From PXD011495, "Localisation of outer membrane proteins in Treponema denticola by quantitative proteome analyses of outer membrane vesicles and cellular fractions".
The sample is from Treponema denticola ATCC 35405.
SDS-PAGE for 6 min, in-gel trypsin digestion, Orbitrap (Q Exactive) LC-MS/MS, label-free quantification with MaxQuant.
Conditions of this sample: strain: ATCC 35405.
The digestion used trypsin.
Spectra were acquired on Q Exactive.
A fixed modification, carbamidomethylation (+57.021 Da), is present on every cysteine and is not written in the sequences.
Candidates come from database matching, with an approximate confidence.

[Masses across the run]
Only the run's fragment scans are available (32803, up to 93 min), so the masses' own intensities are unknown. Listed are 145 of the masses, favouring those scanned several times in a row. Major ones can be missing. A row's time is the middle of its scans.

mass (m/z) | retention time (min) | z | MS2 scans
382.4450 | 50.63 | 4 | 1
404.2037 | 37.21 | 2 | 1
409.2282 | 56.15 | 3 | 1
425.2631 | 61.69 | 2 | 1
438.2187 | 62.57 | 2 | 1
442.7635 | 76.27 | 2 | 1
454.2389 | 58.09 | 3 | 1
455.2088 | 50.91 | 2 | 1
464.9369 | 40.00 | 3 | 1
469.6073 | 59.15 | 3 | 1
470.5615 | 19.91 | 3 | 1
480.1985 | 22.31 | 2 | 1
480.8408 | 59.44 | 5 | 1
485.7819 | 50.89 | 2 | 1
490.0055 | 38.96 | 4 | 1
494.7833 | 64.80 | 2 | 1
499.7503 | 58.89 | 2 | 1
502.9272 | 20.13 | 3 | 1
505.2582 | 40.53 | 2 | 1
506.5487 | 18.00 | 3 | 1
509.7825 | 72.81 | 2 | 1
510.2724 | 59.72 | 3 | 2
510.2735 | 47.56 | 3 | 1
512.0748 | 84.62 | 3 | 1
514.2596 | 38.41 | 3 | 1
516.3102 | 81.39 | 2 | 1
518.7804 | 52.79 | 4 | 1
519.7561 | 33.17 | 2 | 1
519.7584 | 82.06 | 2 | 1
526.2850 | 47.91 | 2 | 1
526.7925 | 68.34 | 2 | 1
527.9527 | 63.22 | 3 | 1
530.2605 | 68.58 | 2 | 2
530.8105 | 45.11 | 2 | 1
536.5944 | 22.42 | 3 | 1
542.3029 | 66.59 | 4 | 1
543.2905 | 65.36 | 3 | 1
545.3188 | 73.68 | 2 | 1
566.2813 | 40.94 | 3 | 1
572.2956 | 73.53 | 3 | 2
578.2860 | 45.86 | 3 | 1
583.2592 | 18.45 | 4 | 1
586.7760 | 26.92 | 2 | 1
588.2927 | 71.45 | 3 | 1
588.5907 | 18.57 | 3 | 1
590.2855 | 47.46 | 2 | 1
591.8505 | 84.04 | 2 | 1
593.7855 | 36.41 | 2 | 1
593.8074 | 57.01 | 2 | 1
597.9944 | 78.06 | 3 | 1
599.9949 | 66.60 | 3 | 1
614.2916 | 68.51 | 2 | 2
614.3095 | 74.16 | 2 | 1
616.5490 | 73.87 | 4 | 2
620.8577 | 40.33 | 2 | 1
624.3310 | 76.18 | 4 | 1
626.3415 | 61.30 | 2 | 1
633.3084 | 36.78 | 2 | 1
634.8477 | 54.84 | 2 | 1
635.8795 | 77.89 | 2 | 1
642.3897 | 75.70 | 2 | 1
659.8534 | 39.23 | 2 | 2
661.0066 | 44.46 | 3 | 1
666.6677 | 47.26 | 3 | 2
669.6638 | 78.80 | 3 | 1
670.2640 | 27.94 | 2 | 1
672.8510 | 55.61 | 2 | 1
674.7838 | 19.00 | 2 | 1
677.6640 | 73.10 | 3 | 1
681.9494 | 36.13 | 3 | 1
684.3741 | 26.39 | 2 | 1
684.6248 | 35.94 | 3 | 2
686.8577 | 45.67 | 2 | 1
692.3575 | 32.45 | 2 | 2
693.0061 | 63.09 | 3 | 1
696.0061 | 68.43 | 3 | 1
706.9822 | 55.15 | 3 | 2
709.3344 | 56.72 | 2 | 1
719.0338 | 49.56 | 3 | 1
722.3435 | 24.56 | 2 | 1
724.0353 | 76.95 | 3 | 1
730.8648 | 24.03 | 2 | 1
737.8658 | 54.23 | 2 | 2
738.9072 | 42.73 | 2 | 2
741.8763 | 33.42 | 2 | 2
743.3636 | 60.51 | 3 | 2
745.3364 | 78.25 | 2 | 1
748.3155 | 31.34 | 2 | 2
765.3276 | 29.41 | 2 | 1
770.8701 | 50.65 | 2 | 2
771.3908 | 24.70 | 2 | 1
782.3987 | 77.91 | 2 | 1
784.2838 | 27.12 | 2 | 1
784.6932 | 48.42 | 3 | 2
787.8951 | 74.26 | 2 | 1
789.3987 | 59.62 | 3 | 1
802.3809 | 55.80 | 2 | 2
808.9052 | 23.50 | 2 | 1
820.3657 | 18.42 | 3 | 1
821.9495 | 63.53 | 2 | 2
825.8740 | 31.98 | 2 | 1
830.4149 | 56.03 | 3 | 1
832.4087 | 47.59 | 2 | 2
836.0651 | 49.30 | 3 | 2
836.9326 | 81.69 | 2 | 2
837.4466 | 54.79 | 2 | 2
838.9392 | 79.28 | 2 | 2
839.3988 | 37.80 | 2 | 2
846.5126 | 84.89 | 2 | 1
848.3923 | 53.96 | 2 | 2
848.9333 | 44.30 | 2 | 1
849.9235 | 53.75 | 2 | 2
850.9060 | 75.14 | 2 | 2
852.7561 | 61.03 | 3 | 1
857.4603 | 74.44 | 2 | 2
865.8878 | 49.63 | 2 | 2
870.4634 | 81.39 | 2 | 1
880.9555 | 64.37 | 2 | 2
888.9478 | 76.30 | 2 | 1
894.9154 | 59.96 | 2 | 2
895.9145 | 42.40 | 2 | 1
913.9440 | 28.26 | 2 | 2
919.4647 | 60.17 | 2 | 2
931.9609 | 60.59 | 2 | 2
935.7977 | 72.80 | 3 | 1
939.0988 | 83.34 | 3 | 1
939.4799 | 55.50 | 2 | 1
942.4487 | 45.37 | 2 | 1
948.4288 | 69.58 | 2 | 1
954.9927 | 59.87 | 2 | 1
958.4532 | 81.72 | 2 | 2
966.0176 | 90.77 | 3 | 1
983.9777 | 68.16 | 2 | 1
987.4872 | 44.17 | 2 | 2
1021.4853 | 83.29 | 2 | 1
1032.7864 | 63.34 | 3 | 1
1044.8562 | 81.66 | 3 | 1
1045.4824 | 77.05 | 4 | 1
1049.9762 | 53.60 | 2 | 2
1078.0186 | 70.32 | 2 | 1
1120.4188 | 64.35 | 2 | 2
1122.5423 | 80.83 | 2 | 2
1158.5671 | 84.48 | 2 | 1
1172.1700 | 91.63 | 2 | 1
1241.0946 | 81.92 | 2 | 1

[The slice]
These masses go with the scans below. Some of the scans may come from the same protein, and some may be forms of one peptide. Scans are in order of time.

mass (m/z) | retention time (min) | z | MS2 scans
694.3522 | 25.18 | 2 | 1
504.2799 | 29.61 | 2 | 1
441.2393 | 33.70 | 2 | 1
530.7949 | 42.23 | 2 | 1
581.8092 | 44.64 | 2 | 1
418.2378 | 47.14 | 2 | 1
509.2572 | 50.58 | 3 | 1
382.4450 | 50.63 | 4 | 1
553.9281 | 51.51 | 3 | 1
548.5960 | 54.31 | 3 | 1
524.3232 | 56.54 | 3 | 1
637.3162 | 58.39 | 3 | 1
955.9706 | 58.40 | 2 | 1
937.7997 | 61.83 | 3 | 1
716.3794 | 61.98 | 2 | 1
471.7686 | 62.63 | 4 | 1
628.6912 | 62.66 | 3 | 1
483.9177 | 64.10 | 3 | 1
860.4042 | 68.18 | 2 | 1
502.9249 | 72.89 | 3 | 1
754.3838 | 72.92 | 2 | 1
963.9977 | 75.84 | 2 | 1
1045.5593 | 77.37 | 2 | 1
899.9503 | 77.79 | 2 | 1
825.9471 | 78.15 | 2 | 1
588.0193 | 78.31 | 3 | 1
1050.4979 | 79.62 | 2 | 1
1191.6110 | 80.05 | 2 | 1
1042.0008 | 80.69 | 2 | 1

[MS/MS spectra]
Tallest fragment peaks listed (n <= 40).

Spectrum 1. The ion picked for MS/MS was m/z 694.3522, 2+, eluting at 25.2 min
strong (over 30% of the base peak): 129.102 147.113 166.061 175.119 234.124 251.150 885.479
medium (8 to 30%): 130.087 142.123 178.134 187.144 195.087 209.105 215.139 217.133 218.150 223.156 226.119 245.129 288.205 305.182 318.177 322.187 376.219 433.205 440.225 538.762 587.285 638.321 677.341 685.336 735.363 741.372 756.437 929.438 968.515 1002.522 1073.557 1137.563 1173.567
Candidate sequences:
- LHASTQM[Oxidation]NIASAK (confidence 98%)
Peak assignments:
y1-H2O: 129.102
y1-NH3: 130.087
y1: 147.113
y2: 218.150
a2: 223.156
b2: 251.150
y3: 305.182
b3: 322.187
y4: 376.219
b6: 638.321
y10-CH4SO: 1002.522
y11-CH4SO: 1073.557
y11: 1137.563
Probably mixed in: ITPFGHSSKDGNK (2+, m/z 694.35): b2 215.139, y3 318.177, y4 433.205, y7 735.363, y9 929.438, y11 1173.567

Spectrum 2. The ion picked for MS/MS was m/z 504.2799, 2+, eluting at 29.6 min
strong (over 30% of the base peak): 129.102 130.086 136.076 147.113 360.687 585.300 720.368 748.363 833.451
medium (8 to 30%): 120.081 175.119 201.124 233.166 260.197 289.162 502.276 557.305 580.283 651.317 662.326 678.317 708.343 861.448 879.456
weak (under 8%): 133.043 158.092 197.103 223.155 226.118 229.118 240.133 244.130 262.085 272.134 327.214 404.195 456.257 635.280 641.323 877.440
Candidate sequences:
- LGREEYLK (confidence 99%)
Peak assignments:
y1-H2O: 129.102
y1-NH3: 130.086
Y immonium: 136.076
y1: 147.113
y2: 260.197
b3: 327.214
b4: 456.257
a5: 557.305
b5: 585.300
a6: 720.368
b6: 748.363
a7: 833.451
b7: 861.448
y7-NH3: 877.440

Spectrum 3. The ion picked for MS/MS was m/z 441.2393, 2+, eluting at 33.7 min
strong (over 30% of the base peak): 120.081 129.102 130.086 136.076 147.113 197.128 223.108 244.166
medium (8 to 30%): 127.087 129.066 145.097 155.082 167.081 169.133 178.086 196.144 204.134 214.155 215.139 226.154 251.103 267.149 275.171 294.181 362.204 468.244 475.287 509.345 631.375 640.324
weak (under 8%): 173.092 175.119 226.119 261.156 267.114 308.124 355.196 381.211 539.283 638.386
Candidate sequences:
- SYGVISAGK (confidence 99%)
Peak assignments:
int AG: 129.066
y1-H2O: 129.102
y1-NH3: 130.086
Y immonium: 136.076
y1: 147.113
y4-NH3^2+: 173.092
y2: 204.134
a2: 223.108
b2: 251.103
y3: 275.171
b3: 308.124
y4: 362.204
y5: 475.287
y7: 631.375

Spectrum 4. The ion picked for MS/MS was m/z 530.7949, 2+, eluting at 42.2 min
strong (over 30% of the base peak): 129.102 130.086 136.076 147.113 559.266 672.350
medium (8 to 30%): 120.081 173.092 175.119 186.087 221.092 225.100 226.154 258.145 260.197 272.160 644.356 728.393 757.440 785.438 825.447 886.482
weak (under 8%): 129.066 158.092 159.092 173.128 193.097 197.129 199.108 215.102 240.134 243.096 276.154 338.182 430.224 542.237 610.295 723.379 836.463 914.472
Candidate sequences:
- RLCELLEK (confidence 99%)
Peak assignments:
y1-H2O: 129.102
y1-NH3: 130.086
y1: 147.113
y2-H2O: 258.145
y2: 276.154
b3: 430.224
b4-NH3: 542.237
b4: 559.266
a5: 644.356
b5: 672.350
a6: 757.440
b6: 785.438
y7-H2O: 886.482
b7: 914.472

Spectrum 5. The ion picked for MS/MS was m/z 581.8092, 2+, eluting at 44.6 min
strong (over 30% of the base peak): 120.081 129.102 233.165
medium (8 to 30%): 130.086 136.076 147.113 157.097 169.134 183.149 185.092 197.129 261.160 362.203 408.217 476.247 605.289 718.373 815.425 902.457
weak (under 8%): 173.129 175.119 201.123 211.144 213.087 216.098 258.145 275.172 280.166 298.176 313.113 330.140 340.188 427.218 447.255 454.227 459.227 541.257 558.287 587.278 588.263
Candidate sequences:
- FISPIENSQK (confidence 99%)
Peak assignments:
F immonium: 120.081
y1-H2O: 129.102
y1-NH3: 130.086
y1: 147.113
int SP-CO: 157.097
int IS-CO: 173.129
int PI-CO: 183.149
int SP: 185.092
int IS: 201.123
int PI: 211.144
int SQ: 216.098
a2: 233.165
y2-NH3: 258.145
b2: 261.160
y2: 275.172
int ISP-H2O: 280.166
int ISP: 298.176
int NSQ: 330.140
int PIE: 340.188
y3: 362.203
y7^2+: 408.217
int SPIE: 427.218
int PIEN: 454.227
y4: 476.247
y5-H2O: 587.278
y5-NH3: 588.263
y5: 605.289
y6: 718.373
y7: 815.425
y8: 902.457

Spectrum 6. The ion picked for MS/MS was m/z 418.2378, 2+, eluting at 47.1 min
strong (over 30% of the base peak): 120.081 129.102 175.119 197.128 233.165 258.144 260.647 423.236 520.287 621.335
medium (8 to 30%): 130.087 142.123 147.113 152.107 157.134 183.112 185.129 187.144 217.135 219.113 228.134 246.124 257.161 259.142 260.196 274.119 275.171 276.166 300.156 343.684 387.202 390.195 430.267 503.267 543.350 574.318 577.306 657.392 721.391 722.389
Candidate sequences:
- LTTPFTR (confidence 98%)
Peak assignments:
F immonium: 120.081
y1: 175.119
a2: 187.144
b2-H2O: 197.128
y2-NH3: 259.142
y4^2+: 260.647
y2: 276.166
int TTP: 300.156
y3: 423.236
y4: 520.287
y5: 621.335
y6: 722.389

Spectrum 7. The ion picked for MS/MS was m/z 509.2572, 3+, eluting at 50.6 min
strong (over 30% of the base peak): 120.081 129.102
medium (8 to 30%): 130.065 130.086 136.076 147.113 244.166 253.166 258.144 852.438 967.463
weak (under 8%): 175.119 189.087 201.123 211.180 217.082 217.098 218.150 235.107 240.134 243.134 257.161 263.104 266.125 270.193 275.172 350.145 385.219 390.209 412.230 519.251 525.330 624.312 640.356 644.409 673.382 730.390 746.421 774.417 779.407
Candidate sequences:
- FDIRPWSPDHQK (confidence 90%)
Peak assignments:
F immonium: 120.081
y1-H2O: 129.102
y1-NH3: 130.086
y1: 147.113
a2: 235.107
y2-H2O: 257.161
y2-NH3: 258.144
b2: 263.104
int HQ: 266.125
int IR: 270.193
y2: 275.172
int PDH: 350.145
int DIR: 385.219
y3: 412.230
y5: 624.312

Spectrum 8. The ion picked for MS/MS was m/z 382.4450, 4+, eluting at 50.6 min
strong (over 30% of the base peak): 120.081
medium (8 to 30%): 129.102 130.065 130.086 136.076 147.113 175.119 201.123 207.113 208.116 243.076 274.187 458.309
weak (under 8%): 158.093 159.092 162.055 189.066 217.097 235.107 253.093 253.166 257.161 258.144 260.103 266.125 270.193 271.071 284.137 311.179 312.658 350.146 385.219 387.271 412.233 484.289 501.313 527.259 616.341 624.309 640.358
Candidate sequences:
- FDIRPWSPDHQK isolated at M+1 (confidence 85%)
Peak assignments:
F immonium: 120.081
y1-H2O: 129.102
y1-NH3: 130.086
y1: 147.113
W immonium: 159.092
a2: 235.107
int DH: 253.093
y2-H2O: 257.161
y2-NH3: 258.144
int HQ: 266.125
int IR: 270.193
int PW: 284.137
y5^2+: 312.658
int PDH: 350.146
int DIR: 385.219
y3: 412.233
y4: 527.259
y5: 624.309

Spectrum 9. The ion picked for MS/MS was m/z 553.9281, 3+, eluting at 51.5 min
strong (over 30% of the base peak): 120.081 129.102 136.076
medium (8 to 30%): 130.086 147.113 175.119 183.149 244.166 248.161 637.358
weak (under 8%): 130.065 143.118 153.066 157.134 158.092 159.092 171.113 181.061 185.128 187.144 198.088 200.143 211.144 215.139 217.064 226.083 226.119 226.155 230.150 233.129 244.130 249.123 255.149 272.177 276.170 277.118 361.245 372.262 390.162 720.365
Candidate sequences:
- M[Oxidation]NNQDEFKFEITK (confidence 90%)
Peak assignments:
F immonium: 120.081
y1-H2O: 129.102
y1-NH3: 130.086
y1: 147.113
b2-CH4SO: 198.088
y2-H2O: 230.150
y2: 248.161
y3: 361.245
y5: 637.358

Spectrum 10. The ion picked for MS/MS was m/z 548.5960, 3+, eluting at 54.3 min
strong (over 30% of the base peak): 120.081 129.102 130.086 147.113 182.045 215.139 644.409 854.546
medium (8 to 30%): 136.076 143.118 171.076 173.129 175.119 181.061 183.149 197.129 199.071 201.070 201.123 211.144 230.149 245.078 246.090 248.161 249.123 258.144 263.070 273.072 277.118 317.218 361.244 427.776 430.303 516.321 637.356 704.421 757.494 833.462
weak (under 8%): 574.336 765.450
Compared with scan 9, the neutral mass is about 16.00 Da lighter. Recurring here: that scan's y1, y2, y3 and y5.
Candidate sequences:
- MNNQDEFKFEITK (confidence 99%)
Peak assignments:
F immonium: 120.081
y1-H2O: 129.102
y1-NH3: 130.086
y1: 147.113
y2-H2O: 230.149
b2: 246.090
y2: 248.161
y3: 361.244
y5: 637.356
y6: 765.450

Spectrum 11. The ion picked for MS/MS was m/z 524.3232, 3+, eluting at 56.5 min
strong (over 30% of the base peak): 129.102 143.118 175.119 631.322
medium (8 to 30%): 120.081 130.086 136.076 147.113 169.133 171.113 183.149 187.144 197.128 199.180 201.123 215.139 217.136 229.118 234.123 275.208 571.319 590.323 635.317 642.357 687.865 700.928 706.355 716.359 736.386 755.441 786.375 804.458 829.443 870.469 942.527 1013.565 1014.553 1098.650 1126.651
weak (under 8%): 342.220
Candidate sequences:
- GITLTRDELIALKK (confidence 60%)
Peak assignments:
y1-H2O: 129.102
y1-NH3: 130.086
a2: 143.118
y1: 147.113
b2: 171.113
y2: 275.208
y12^2+: 700.928

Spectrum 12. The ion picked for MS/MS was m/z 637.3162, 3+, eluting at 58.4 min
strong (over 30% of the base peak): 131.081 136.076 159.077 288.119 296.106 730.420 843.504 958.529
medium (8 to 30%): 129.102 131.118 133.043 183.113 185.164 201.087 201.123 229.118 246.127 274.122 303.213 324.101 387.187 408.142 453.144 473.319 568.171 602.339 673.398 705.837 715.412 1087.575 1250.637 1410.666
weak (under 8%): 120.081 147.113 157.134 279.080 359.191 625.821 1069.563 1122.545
Candidate sequences:
- SAEVICYEDLGAEAVRK (confidence 99%)
Peak assignments:
y1-H2O: 129.102
a2: 131.081
C(cam) immonium: 133.043
Y immonium: 136.076
y1: 147.113
b2: 159.077
int AE: 201.087
int EV-CO: 201.123
int EV: 229.118
int IC-CO: 246.127
int IC: 274.122
b3: 288.119
int CY-CO: 296.106
y2: 303.213
int CY: 324.101
a4: 359.191
b4: 387.187
int YED: 408.142
int CYE: 453.144
y4: 473.319
int CYED: 568.171
y11^2+: 625.821
y6: 673.398
y12^2+: 705.837
y7: 730.420
y8: 843.504
y9: 958.529
y10-H2O: 1069.563
y10: 1087.575
y11: 1250.637
y12: 1410.666

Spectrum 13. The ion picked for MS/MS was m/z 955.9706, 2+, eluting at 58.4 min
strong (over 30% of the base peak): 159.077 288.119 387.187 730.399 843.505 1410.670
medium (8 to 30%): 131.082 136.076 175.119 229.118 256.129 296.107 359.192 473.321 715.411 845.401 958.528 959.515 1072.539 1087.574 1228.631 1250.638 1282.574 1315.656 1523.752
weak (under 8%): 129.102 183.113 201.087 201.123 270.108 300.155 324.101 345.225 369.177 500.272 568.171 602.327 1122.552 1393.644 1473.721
Candidate sequences:
- SAEVICYEDLGAEAVRK isolated at M+1 (confidence 99%)
Peak assignments:
y1-H2O: 129.102
a2: 131.082
Y immonium: 136.076
b2: 159.077
int AE: 201.087
int EV-CO: 201.123
int EV: 229.118
b3-H2O: 270.108
b3: 288.119
int CY-CO: 296.107
int AEV: 300.155
int CY: 324.101
a4: 359.192
b4-H2O: 369.177
b4: 387.187
y4: 473.321
b5: 500.272
int CYED: 568.171
y8: 843.505
y9: 958.528
y10: 1087.574
y11: 1250.638
y12-NH3: 1393.644
y12: 1410.670
y13: 1523.752

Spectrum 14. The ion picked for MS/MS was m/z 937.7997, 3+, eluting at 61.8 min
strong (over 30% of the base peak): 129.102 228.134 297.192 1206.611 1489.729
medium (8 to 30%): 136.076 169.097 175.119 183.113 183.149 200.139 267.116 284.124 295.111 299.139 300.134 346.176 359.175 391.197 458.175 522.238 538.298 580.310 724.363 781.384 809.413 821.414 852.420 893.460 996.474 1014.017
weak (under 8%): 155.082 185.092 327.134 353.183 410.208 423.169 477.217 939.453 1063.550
Candidate sequences:
- GAVMYYVGPSPAKPGEPIGSAGPTTSYR isolated at M+1 (confidence 99%)
Peak assignments:
Y immonium: 136.076
int GP: 155.082
int PA: 169.097
y1: 175.119
int PS: 185.092
a3: 200.139
b3: 228.134
int MY-CO: 267.116
int PGE: 284.124
int MY: 295.111
int PAK: 297.192
int YY-CO: 299.139
int YY: 327.134
int PSPA: 353.183
b4: 359.175
y7^2+: 391.197
int MYY: 458.175
b5: 522.238
int PAKPGE: 580.310
y6: 724.363
y7: 781.384
y16^2+: 809.413
y8: 852.420
y18^2+: 893.460
y9: 939.453
y10: 996.474
y21^2+: 1014.017
y22^2+: 1063.550
y12: 1206.611
y15: 1489.729

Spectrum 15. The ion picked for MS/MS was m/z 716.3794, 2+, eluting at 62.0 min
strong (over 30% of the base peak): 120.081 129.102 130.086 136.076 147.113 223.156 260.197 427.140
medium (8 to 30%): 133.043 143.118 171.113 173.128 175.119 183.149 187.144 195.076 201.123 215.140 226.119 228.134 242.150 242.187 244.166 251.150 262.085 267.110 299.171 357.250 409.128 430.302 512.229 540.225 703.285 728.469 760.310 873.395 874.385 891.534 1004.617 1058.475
Candidate sequences:
- CEHIYGLQGILK isolated at M+1 (confidence 99%)
Peak assignments:
y1-H2O: 129.102
y1-NH3: 130.086
a1: 133.043
Y immonium: 136.076
int GL-CO: 143.118
y1: 147.113
int GL: 171.113
int HI-CO: 223.156
int LQ: 242.150
y2-H2O: 242.187
int HI: 251.150
y2: 260.197
a2: 262.085
int EH: 267.110
int GLQ: 299.171
b3-H2O: 409.128
b3: 427.140
y4: 430.302
a4: 512.229
b4: 540.225
b5: 703.285
y7: 728.469
b6: 760.310
b7: 873.395
y8: 891.534
y9: 1004.617
b9: 1058.475

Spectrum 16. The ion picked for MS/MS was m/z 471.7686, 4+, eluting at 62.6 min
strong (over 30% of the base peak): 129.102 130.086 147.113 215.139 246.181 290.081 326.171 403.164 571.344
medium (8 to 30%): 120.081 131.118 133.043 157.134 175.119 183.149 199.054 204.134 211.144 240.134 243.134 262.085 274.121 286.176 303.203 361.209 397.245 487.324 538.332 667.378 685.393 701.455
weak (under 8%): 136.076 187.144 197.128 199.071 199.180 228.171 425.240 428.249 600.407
Candidate sequences:
- LCELLEKGEKLPIDVK (confidence 90%)
Peak assignments:
y1-H2O: 129.102
y1-NH3: 130.086
C(cam) immonium: 133.043
y1: 147.113
y2-H2O: 228.171
y2: 246.181
b2: 274.121
y5^2+: 286.176
int PID: 326.171
y3: 361.209
b3: 403.164
int PIDV: 425.240
int LEKG: 428.249
y5: 571.344
Probably mixed in: EITIALVGK (2+, m/z 472.30): y2 204.134, b2 243.134, y3 303.203, y5 487.324, y6 600.407, y7 701.455

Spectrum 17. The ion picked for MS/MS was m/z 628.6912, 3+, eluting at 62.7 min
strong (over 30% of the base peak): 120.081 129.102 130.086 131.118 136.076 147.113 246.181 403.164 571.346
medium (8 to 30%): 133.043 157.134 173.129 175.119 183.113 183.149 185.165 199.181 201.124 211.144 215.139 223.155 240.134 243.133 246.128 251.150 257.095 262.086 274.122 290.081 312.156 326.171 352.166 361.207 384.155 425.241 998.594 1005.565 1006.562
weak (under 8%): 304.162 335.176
The same neutral mass as scan 16, at another charge and at about the same time. The peaks in common include scan 16's b2, b3, y1, y2, y3 and y5.
Candidate sequences:
- LCELLEKGEKLPIDVK (confidence 90%)
Peak assignments:
y1-H2O: 129.102
y1-NH3: 130.086
C(cam) immonium: 133.043
y1: 147.113
a2: 246.128
y2: 246.181
b2: 274.122
int PID: 326.171
y3: 361.207
b3: 403.164
int PIDV: 425.241
y5: 571.346
y9: 998.594

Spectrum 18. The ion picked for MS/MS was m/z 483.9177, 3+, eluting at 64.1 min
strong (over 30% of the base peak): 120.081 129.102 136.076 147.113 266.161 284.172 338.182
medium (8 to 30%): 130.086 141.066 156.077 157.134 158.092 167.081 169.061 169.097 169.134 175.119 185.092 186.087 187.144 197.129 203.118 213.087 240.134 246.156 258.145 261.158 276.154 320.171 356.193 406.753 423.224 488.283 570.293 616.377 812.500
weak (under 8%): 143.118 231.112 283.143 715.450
Candidate sequences:
- [Delta:H(2)C(2)]-EGFYDPVKIEAR (confidence 75%)
Peak assignments:
F immonium: 120.081
Y immonium: 136.076
y1-NH3: 158.092
y1: 175.119
a2: 185.092
b2: 213.087
y2: 246.156
y7^2+: 406.753
y4: 488.283
y5: 616.377
y6: 715.450
y7: 812.500

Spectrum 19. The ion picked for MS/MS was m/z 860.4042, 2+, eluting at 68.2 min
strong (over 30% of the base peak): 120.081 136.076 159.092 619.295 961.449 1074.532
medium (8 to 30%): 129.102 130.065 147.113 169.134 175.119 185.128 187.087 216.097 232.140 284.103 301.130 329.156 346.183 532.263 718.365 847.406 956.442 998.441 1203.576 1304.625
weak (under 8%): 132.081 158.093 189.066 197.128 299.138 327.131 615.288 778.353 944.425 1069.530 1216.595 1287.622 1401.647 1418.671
Candidate sequences:
- GGWNTELNEVSWNGR isolated at M+1 (confidence 90%)
Peak assignments:
y1-NH3: 158.093
W immonium: 159.092
y1: 175.119
int NT: 216.097
y2: 232.140
b3: 301.130
y3-NH3: 329.156
y3: 346.183
y4: 532.263
y5: 619.295
y6: 718.365
y7: 847.406
y8-NH3: 944.425
y8: 961.449
y9: 1074.532
y10: 1203.576
y11: 1304.625
y12-NH3: 1401.647
y12: 1418.671

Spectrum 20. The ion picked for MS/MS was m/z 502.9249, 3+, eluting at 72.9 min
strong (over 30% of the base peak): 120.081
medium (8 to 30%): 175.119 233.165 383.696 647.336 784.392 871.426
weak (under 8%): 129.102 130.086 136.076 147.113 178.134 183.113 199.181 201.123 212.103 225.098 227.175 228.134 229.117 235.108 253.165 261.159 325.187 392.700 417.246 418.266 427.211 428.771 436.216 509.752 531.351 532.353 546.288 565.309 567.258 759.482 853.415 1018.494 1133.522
Candidate sequences:
- FLLDFSHTEIER (confidence 99%)
Peak assignments:
F immonium: 120.081
y1: 175.119
int LL-CO: 199.181
int LD-CO: 201.123
int SH: 225.098
int LL: 227.175
int LD: 229.117
a2: 233.165
int FS: 235.108
b2: 261.159
y6-H2O^2+: 383.696
y6^2+: 392.700
y3: 417.246
y7-H2O^2+: 427.211
y7^2+: 436.216
y8^2+: 509.752
y4: 546.288
y5: 647.336
y6: 784.392
y7-H2O: 853.415
y7: 871.426
y8: 1018.494
y9: 1133.522

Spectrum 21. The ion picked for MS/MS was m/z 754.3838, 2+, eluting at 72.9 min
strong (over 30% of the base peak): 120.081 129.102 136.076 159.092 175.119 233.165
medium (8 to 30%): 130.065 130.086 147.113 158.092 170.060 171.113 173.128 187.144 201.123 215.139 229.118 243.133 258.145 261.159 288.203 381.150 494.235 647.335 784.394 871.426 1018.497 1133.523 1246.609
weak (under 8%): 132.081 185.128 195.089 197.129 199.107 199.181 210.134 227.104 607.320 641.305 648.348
Candidate sequences:
- FLLDFSHTEIER isolated at M+1 (confidence 98%)
Peak assignments:
F immonium: 120.081
y1-NH3: 158.092
y1: 175.119
int LD-CO: 201.123
int EI-CO: 215.139
int LD: 229.118
a2: 233.165
int EI: 243.133
b2: 261.159
y5: 647.335
y6: 784.394
y7: 871.426
y8: 1018.497
y9: 1133.523
y10: 1246.609

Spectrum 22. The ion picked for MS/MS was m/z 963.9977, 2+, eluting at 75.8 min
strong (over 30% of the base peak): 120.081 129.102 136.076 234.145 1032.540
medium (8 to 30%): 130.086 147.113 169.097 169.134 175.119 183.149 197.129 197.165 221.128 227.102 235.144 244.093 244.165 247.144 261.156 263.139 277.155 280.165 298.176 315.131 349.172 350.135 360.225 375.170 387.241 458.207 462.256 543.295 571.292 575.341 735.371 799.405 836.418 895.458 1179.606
Candidate sequences:
- KLYVEDFPVTCIIDSK (confidence 99%)
Peak assignments:
F immonium: 120.081
y1-H2O: 129.102
y1-NH3: 130.086
Y immonium: 136.076
y1: 147.113
int PV-CO: 169.134
int PV: 197.129
y2: 234.145
int YV-CO: 235.144
int YV: 263.139
int LY: 277.155
int PVT-H2O: 280.165
int PVT: 298.176
y3: 349.172
int TCI: 375.170
b3-H2O: 387.241
int PVTC: 458.207
y4: 462.256
int PVTCI: 571.292
y5: 575.341
y6: 735.371
y7: 836.418
b7: 895.458
y9: 1032.540
y10: 1179.606

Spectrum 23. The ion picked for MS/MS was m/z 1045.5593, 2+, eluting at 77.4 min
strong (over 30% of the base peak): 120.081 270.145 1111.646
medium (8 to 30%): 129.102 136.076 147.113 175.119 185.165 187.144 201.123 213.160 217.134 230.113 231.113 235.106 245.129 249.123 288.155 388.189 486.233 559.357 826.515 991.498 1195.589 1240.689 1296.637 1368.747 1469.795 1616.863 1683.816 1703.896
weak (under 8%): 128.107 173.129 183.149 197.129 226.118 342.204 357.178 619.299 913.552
Candidate sequences:
- SSLVSFTQEPTSGPIGTLIR (confidence 99%)
Peak assignments:
F immonium: 120.081
int SL-CO: 173.129
y1: 175.119
int LV-CO: 185.165
int SL: 201.123
int LV: 213.160
int TQ: 230.113
int FT-H2O: 231.113
int SF: 235.106
int FT: 249.123
b3-H2O: 270.145
b3: 288.155
y5: 559.357
y8: 826.515
y9: 913.552
y11: 1111.646
y12: 1240.689
y13: 1368.747
y14: 1469.795
y15: 1616.863
y16: 1703.896

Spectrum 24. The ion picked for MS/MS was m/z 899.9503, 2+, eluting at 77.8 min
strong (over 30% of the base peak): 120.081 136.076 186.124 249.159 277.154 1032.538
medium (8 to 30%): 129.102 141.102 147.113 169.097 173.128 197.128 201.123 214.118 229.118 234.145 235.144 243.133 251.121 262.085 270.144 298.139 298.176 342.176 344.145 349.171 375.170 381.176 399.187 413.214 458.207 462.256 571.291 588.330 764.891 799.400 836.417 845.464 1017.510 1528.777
Relative to scan 22, this peptide measures about 128.09 Da lighter. Shared peaks include scan 22's y1, y2, y3, y4, y7 and y9.
Candidate sequences:
- LYVEDFPVTCIIDSK (confidence 99%)
Peak assignments:
F immonium: 120.081
y1-H2O: 129.102
Y immonium: 136.076
y1: 147.113
int VT-CO: 173.128
int PV: 197.128
int VT: 201.123
int VE: 229.118
y2: 234.145
a2: 249.159
int TC: 262.085
b2: 277.154
int PVT: 298.176
int VED: 344.145
y3: 349.171
int TCI: 375.170
int PVTC: 458.207
y4: 462.256
int PVTCI: 571.291
y7: 836.417
y9: 1032.538

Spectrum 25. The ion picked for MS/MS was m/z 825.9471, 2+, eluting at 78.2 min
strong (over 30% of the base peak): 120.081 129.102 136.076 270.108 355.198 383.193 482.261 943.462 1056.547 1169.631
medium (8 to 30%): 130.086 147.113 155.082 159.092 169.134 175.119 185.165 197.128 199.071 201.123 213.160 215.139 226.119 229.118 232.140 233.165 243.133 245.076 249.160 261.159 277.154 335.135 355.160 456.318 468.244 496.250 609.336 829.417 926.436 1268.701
Candidate sequences:
- [Delta:H(2)C(2)]-AGDIVLLNGYIYTGR (confidence 85%)
Peak assignments:
Y immonium: 136.076
b2: 155.082
y1: 175.119
int IV-CO: 185.165
int DI-CO: 201.123
int IV: 213.160
int DI: 229.118
y2: 232.140
int YI-CO: 249.160
b3: 270.108
int YI: 277.154
int NGY: 335.135
a4: 355.198
b4: 383.193
b5: 482.261
y4: 496.250
y5: 609.336
y7: 829.417
y8-NH3: 926.436
y8: 943.462
y9: 1056.547
y10: 1169.631
y11: 1268.701

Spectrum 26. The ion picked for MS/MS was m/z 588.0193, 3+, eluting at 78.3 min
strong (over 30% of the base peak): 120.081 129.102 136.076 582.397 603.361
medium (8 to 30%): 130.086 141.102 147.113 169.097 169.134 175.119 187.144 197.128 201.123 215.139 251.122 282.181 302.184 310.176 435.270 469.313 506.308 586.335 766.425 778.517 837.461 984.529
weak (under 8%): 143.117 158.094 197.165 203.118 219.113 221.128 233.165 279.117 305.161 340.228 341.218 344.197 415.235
Candidate sequences:
- KQVLIPVFAYPALFR (confidence 99%)
Peak assignments:
b2-H2O^2+: 120.081
Y immonium: 136.076
int PA-CO: 141.102
y1-NH3: 158.094
int PA: 169.097
int PV-CO: 169.134
y1: 175.119
int PV: 197.128
int FA: 219.113
int PAL: 282.181
y5^2+: 302.184
y2-NH3: 305.161
b6^2+: 340.228
int QVL: 341.218
int PVF: 344.197
int PVFA: 415.235
y3: 435.270
b4: 469.313
y4: 506.308
b5: 582.397
y5-NH3: 586.335
y5: 603.361
y6: 766.425
b7: 778.517
y7: 837.461
y8: 984.529

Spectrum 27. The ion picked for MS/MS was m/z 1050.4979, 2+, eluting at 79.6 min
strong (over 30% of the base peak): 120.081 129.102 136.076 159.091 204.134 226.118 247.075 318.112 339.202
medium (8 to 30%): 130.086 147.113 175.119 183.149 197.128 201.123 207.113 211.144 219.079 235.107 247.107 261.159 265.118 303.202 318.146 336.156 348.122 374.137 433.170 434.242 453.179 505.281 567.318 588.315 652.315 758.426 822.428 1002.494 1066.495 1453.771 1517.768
Candidate sequences:
- MDAYTPQLLDEGLM[Oxidation]AMVGK isolated at M+1 (confidence 99%)
Peak assignments:
y1-H2O: 129.102
y1-NH3: 130.086
Y immonium: 136.076
y1: 147.113
y2: 204.134
int AY-CO: 207.113
a2: 219.079
int PQ: 226.118
int AY: 235.107
b2: 247.075
int YT-H2O: 247.107
int YT: 265.118
y3: 303.202
b3: 318.112
int GLM[Oxidation]: 318.146
int AYT: 336.156
int PQL: 339.202
y4: 434.242
y5: 505.281
int PQLLD: 567.318
y6-CH4SO: 588.315
y6: 652.315
y8-CH4SO: 758.426
y8: 822.428
y10-CH4SO: 1002.494
y10: 1066.495
y14-CH4SO: 1453.771
y14: 1517.768

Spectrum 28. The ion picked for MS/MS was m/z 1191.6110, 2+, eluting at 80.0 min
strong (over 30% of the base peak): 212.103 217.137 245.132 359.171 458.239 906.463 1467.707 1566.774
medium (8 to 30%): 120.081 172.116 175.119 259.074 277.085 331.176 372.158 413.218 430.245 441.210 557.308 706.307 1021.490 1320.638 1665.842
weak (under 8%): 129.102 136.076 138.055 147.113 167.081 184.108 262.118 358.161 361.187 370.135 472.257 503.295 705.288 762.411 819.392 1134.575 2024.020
Candidate sequences:
- MILPNFVVFEGIDGSGTTSQIR isolated at M+1 (confidence 95%)
Peak assignments:
F immonium: 120.081
y1: 175.119
int PN-CO: 184.108
int PN: 212.103
a2: 217.137
b2: 245.132
int NF: 262.118
int PNF: 359.171
int NFV: 361.187
int PNFV: 458.239
int LPNF: 472.257
y4: 503.295
int PNFVV: 557.308
y7: 762.411
y9: 906.463
y10: 1021.490
y11: 1134.575
y13: 1320.638
y14: 1467.707
y15: 1566.774
y16: 1665.842
y19: 2024.020

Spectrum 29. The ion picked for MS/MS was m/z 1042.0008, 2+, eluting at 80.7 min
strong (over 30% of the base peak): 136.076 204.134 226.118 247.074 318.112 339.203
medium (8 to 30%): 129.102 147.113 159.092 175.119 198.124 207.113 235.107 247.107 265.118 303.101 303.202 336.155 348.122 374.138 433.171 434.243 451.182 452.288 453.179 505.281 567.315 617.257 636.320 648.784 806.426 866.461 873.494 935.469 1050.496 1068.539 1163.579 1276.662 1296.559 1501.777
Candidate sequences:
- MDAYTPQLLDEGLMAMVGK (confidence 99%)
Peak assignments:
y1-H2O: 129.102
Y immonium: 136.076
y1: 147.113
int PQ-CO: 198.124
y2: 204.134
int AY-CO: 207.113
int PQ: 226.118
int AY: 235.107
b2: 247.074
int YT-H2O: 247.107
int YT: 265.118
y3: 303.202
b3: 318.112
int AYT: 336.155
int PQL: 339.203
y4: 434.243
int DAYT: 451.182
int PQLL: 452.288
y5: 505.281
int PQLLD: 567.315
y6: 636.320
y8: 806.426
y9: 935.469
y10: 1050.496
y11: 1163.579
y12: 1276.662
y14: 1501.777

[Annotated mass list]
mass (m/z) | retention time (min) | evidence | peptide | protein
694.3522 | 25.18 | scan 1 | LHASTQM[Oxidation]NIASAK | Peptidase, U32 family (Q73RL7)
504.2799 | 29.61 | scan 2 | LGREEYLK | Hydro-lyase, tartrate/fumarate family, beta subunit (Q73MI7)
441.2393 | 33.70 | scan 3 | SYGVISAGK | Transcriptional coactivator p15 (PC4) C-terminal domain-containing protein (Q73K20)
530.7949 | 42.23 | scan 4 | RLCELLEK | Hydro-lyase, tartrate/fumarate family, beta subunit (Q73MI7)
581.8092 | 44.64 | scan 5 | FISPIENSQK | Peptidase, U32 family (Q73RL7)
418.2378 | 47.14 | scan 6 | LTTPFTR | Hydro-lyase, tartrate/fumarate family, beta subunit (Q73MI7)
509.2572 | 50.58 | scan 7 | FDIRPWSPDHQK | Transcriptional coactivator p15 (PC4) C-terminal domain-containing protein (Q73K20)
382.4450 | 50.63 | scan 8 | FDIRPWSPDHQK isolated at M+1 | Transcriptional coactivator p15 (PC4) C-terminal domain-containing protein (Q73K20)
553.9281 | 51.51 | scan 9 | M[Oxidation]NNQDEFKFEITK | Transcriptional coactivator p15 (PC4) C-terminal domain-containing protein (Q73K20)
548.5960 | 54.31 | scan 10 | MNNQDEFKFEITK | Transcriptional coactivator p15 (PC4) C-terminal domain-containing protein (Q73K20)
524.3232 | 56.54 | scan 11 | GITLTRDELIALKK (uncertain) | Transcriptional coactivator p15 (PC4) C-terminal domain-containing protein (Q73K20), if the peptide is right
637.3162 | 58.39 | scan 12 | SAEVICYEDLGAEAVRK | Hydro-lyase, tartrate/fumarate family, beta subunit (Q73MI7)
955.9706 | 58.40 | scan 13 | SAEVICYEDLGAEAVRK isolated at M+1 | Hydro-lyase, tartrate/fumarate family, beta subunit (Q73MI7)
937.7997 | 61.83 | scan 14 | GAVMYYVGPSPAKPGEPIGSAGPTTSYR isolated at M+1 | Hydro-lyase, tartrate/fumarate family, beta subunit (Q73MI7)
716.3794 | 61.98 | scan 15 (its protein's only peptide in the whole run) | CEHIYGLQGILK isolated at M+1 | tmk (rests on one peptide)
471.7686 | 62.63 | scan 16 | LCELLEKGEKLPIDVK | Hydro-lyase, tartrate/fumarate family, beta subunit (Q73MI7)
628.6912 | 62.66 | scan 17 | LCELLEKGEKLPIDVK | Hydro-lyase, tartrate/fumarate family, beta subunit (Q73MI7)
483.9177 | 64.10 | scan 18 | [Delta:H(2)C(2)]-EGFYDPVKIEAR (uncertain) | Peptidase, U32 family (Q73RL7), if the peptide is right
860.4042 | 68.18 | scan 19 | GGWNTELNEVSWNGR isolated at M+1 | Transcriptional coactivator p15 (PC4) C-terminal domain-containing protein (Q73K20)
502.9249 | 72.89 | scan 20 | FLLDFSHTEIER | Peptidase, U32 family (Q73RL7)
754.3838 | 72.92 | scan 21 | FLLDFSHTEIER isolated at M+1 | Peptidase, U32 family (Q73RL7)
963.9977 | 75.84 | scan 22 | KLYVEDFPVTCIIDSK | Hydro-lyase, tartrate/fumarate family, beta subunit (Q73MI7)
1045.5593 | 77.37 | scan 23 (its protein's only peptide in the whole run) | SSLVSFTQEPTSGPIGTLIR | tmk (rests on one peptide)
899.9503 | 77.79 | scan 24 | LYVEDFPVTCIIDSK | Hydro-lyase, tartrate/fumarate family, beta subunit (Q73MI7)
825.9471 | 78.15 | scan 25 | [Delta:H(2)C(2)]-AGDIVLLNGYIYTGR | Hydro-lyase, tartrate/fumarate family, beta subunit (Q73MI7)
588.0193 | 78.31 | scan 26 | KQVLIPVFAYPALFR | Peptidase, U32 family (Q73RL7)
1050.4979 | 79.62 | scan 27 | MDAYTPQLLDEGLM[Oxidation]AMVGK isolated at M+1 | Hydro-lyase, tartrate/fumarate family, beta subunit (Q73MI7)
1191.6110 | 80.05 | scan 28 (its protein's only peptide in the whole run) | MILPNFVVFEGIDGSGTTSQIR isolated at M+1 | tmk (rests on one peptide)
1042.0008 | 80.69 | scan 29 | MDAYTPQLLDEGLMAMVGK | Hydro-lyase, tartrate/fumarate family, beta subunit (Q73MI7)

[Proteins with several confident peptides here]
- Scans 1, 5, 20, 21 and 26: 4 peptides of Peptidase, U32 family (TDE_0071, Q73RL7). These scans cover residues 112-124, 604-613, 625-639 and 695-706 of its 746 residues. Scan 18 may belong here too.
- Scans 2, 4, 6, 12, 13, 14, 16, 17, 22, 24, 25, 27 and 29: 10 peptides of Hydro-lyase, tartrate/fumarate family, beta subunit (TDE_1521, Q73MI7). These scans cover residues 7-13, 21-35, 41-104, 139-170 and 177-184 of its 187 residues.
- Scans 3, 7, 8, 9, 10 and 19: 4 peptides of Transcriptional coactivator p15 (PC4) C-terminal domain-containing protein (TDE_2571, Q73K20). These scans cover residues 1-37 and 41-52 of its 76 residues. Scan 11 may belong here too.
- Scans 15, 23 and 28: 3 peptides of Thymidylate kinase (tmk, Q73JH6). These scans cover residues 1-22, 34-53 and 76-87 of its 209 residues.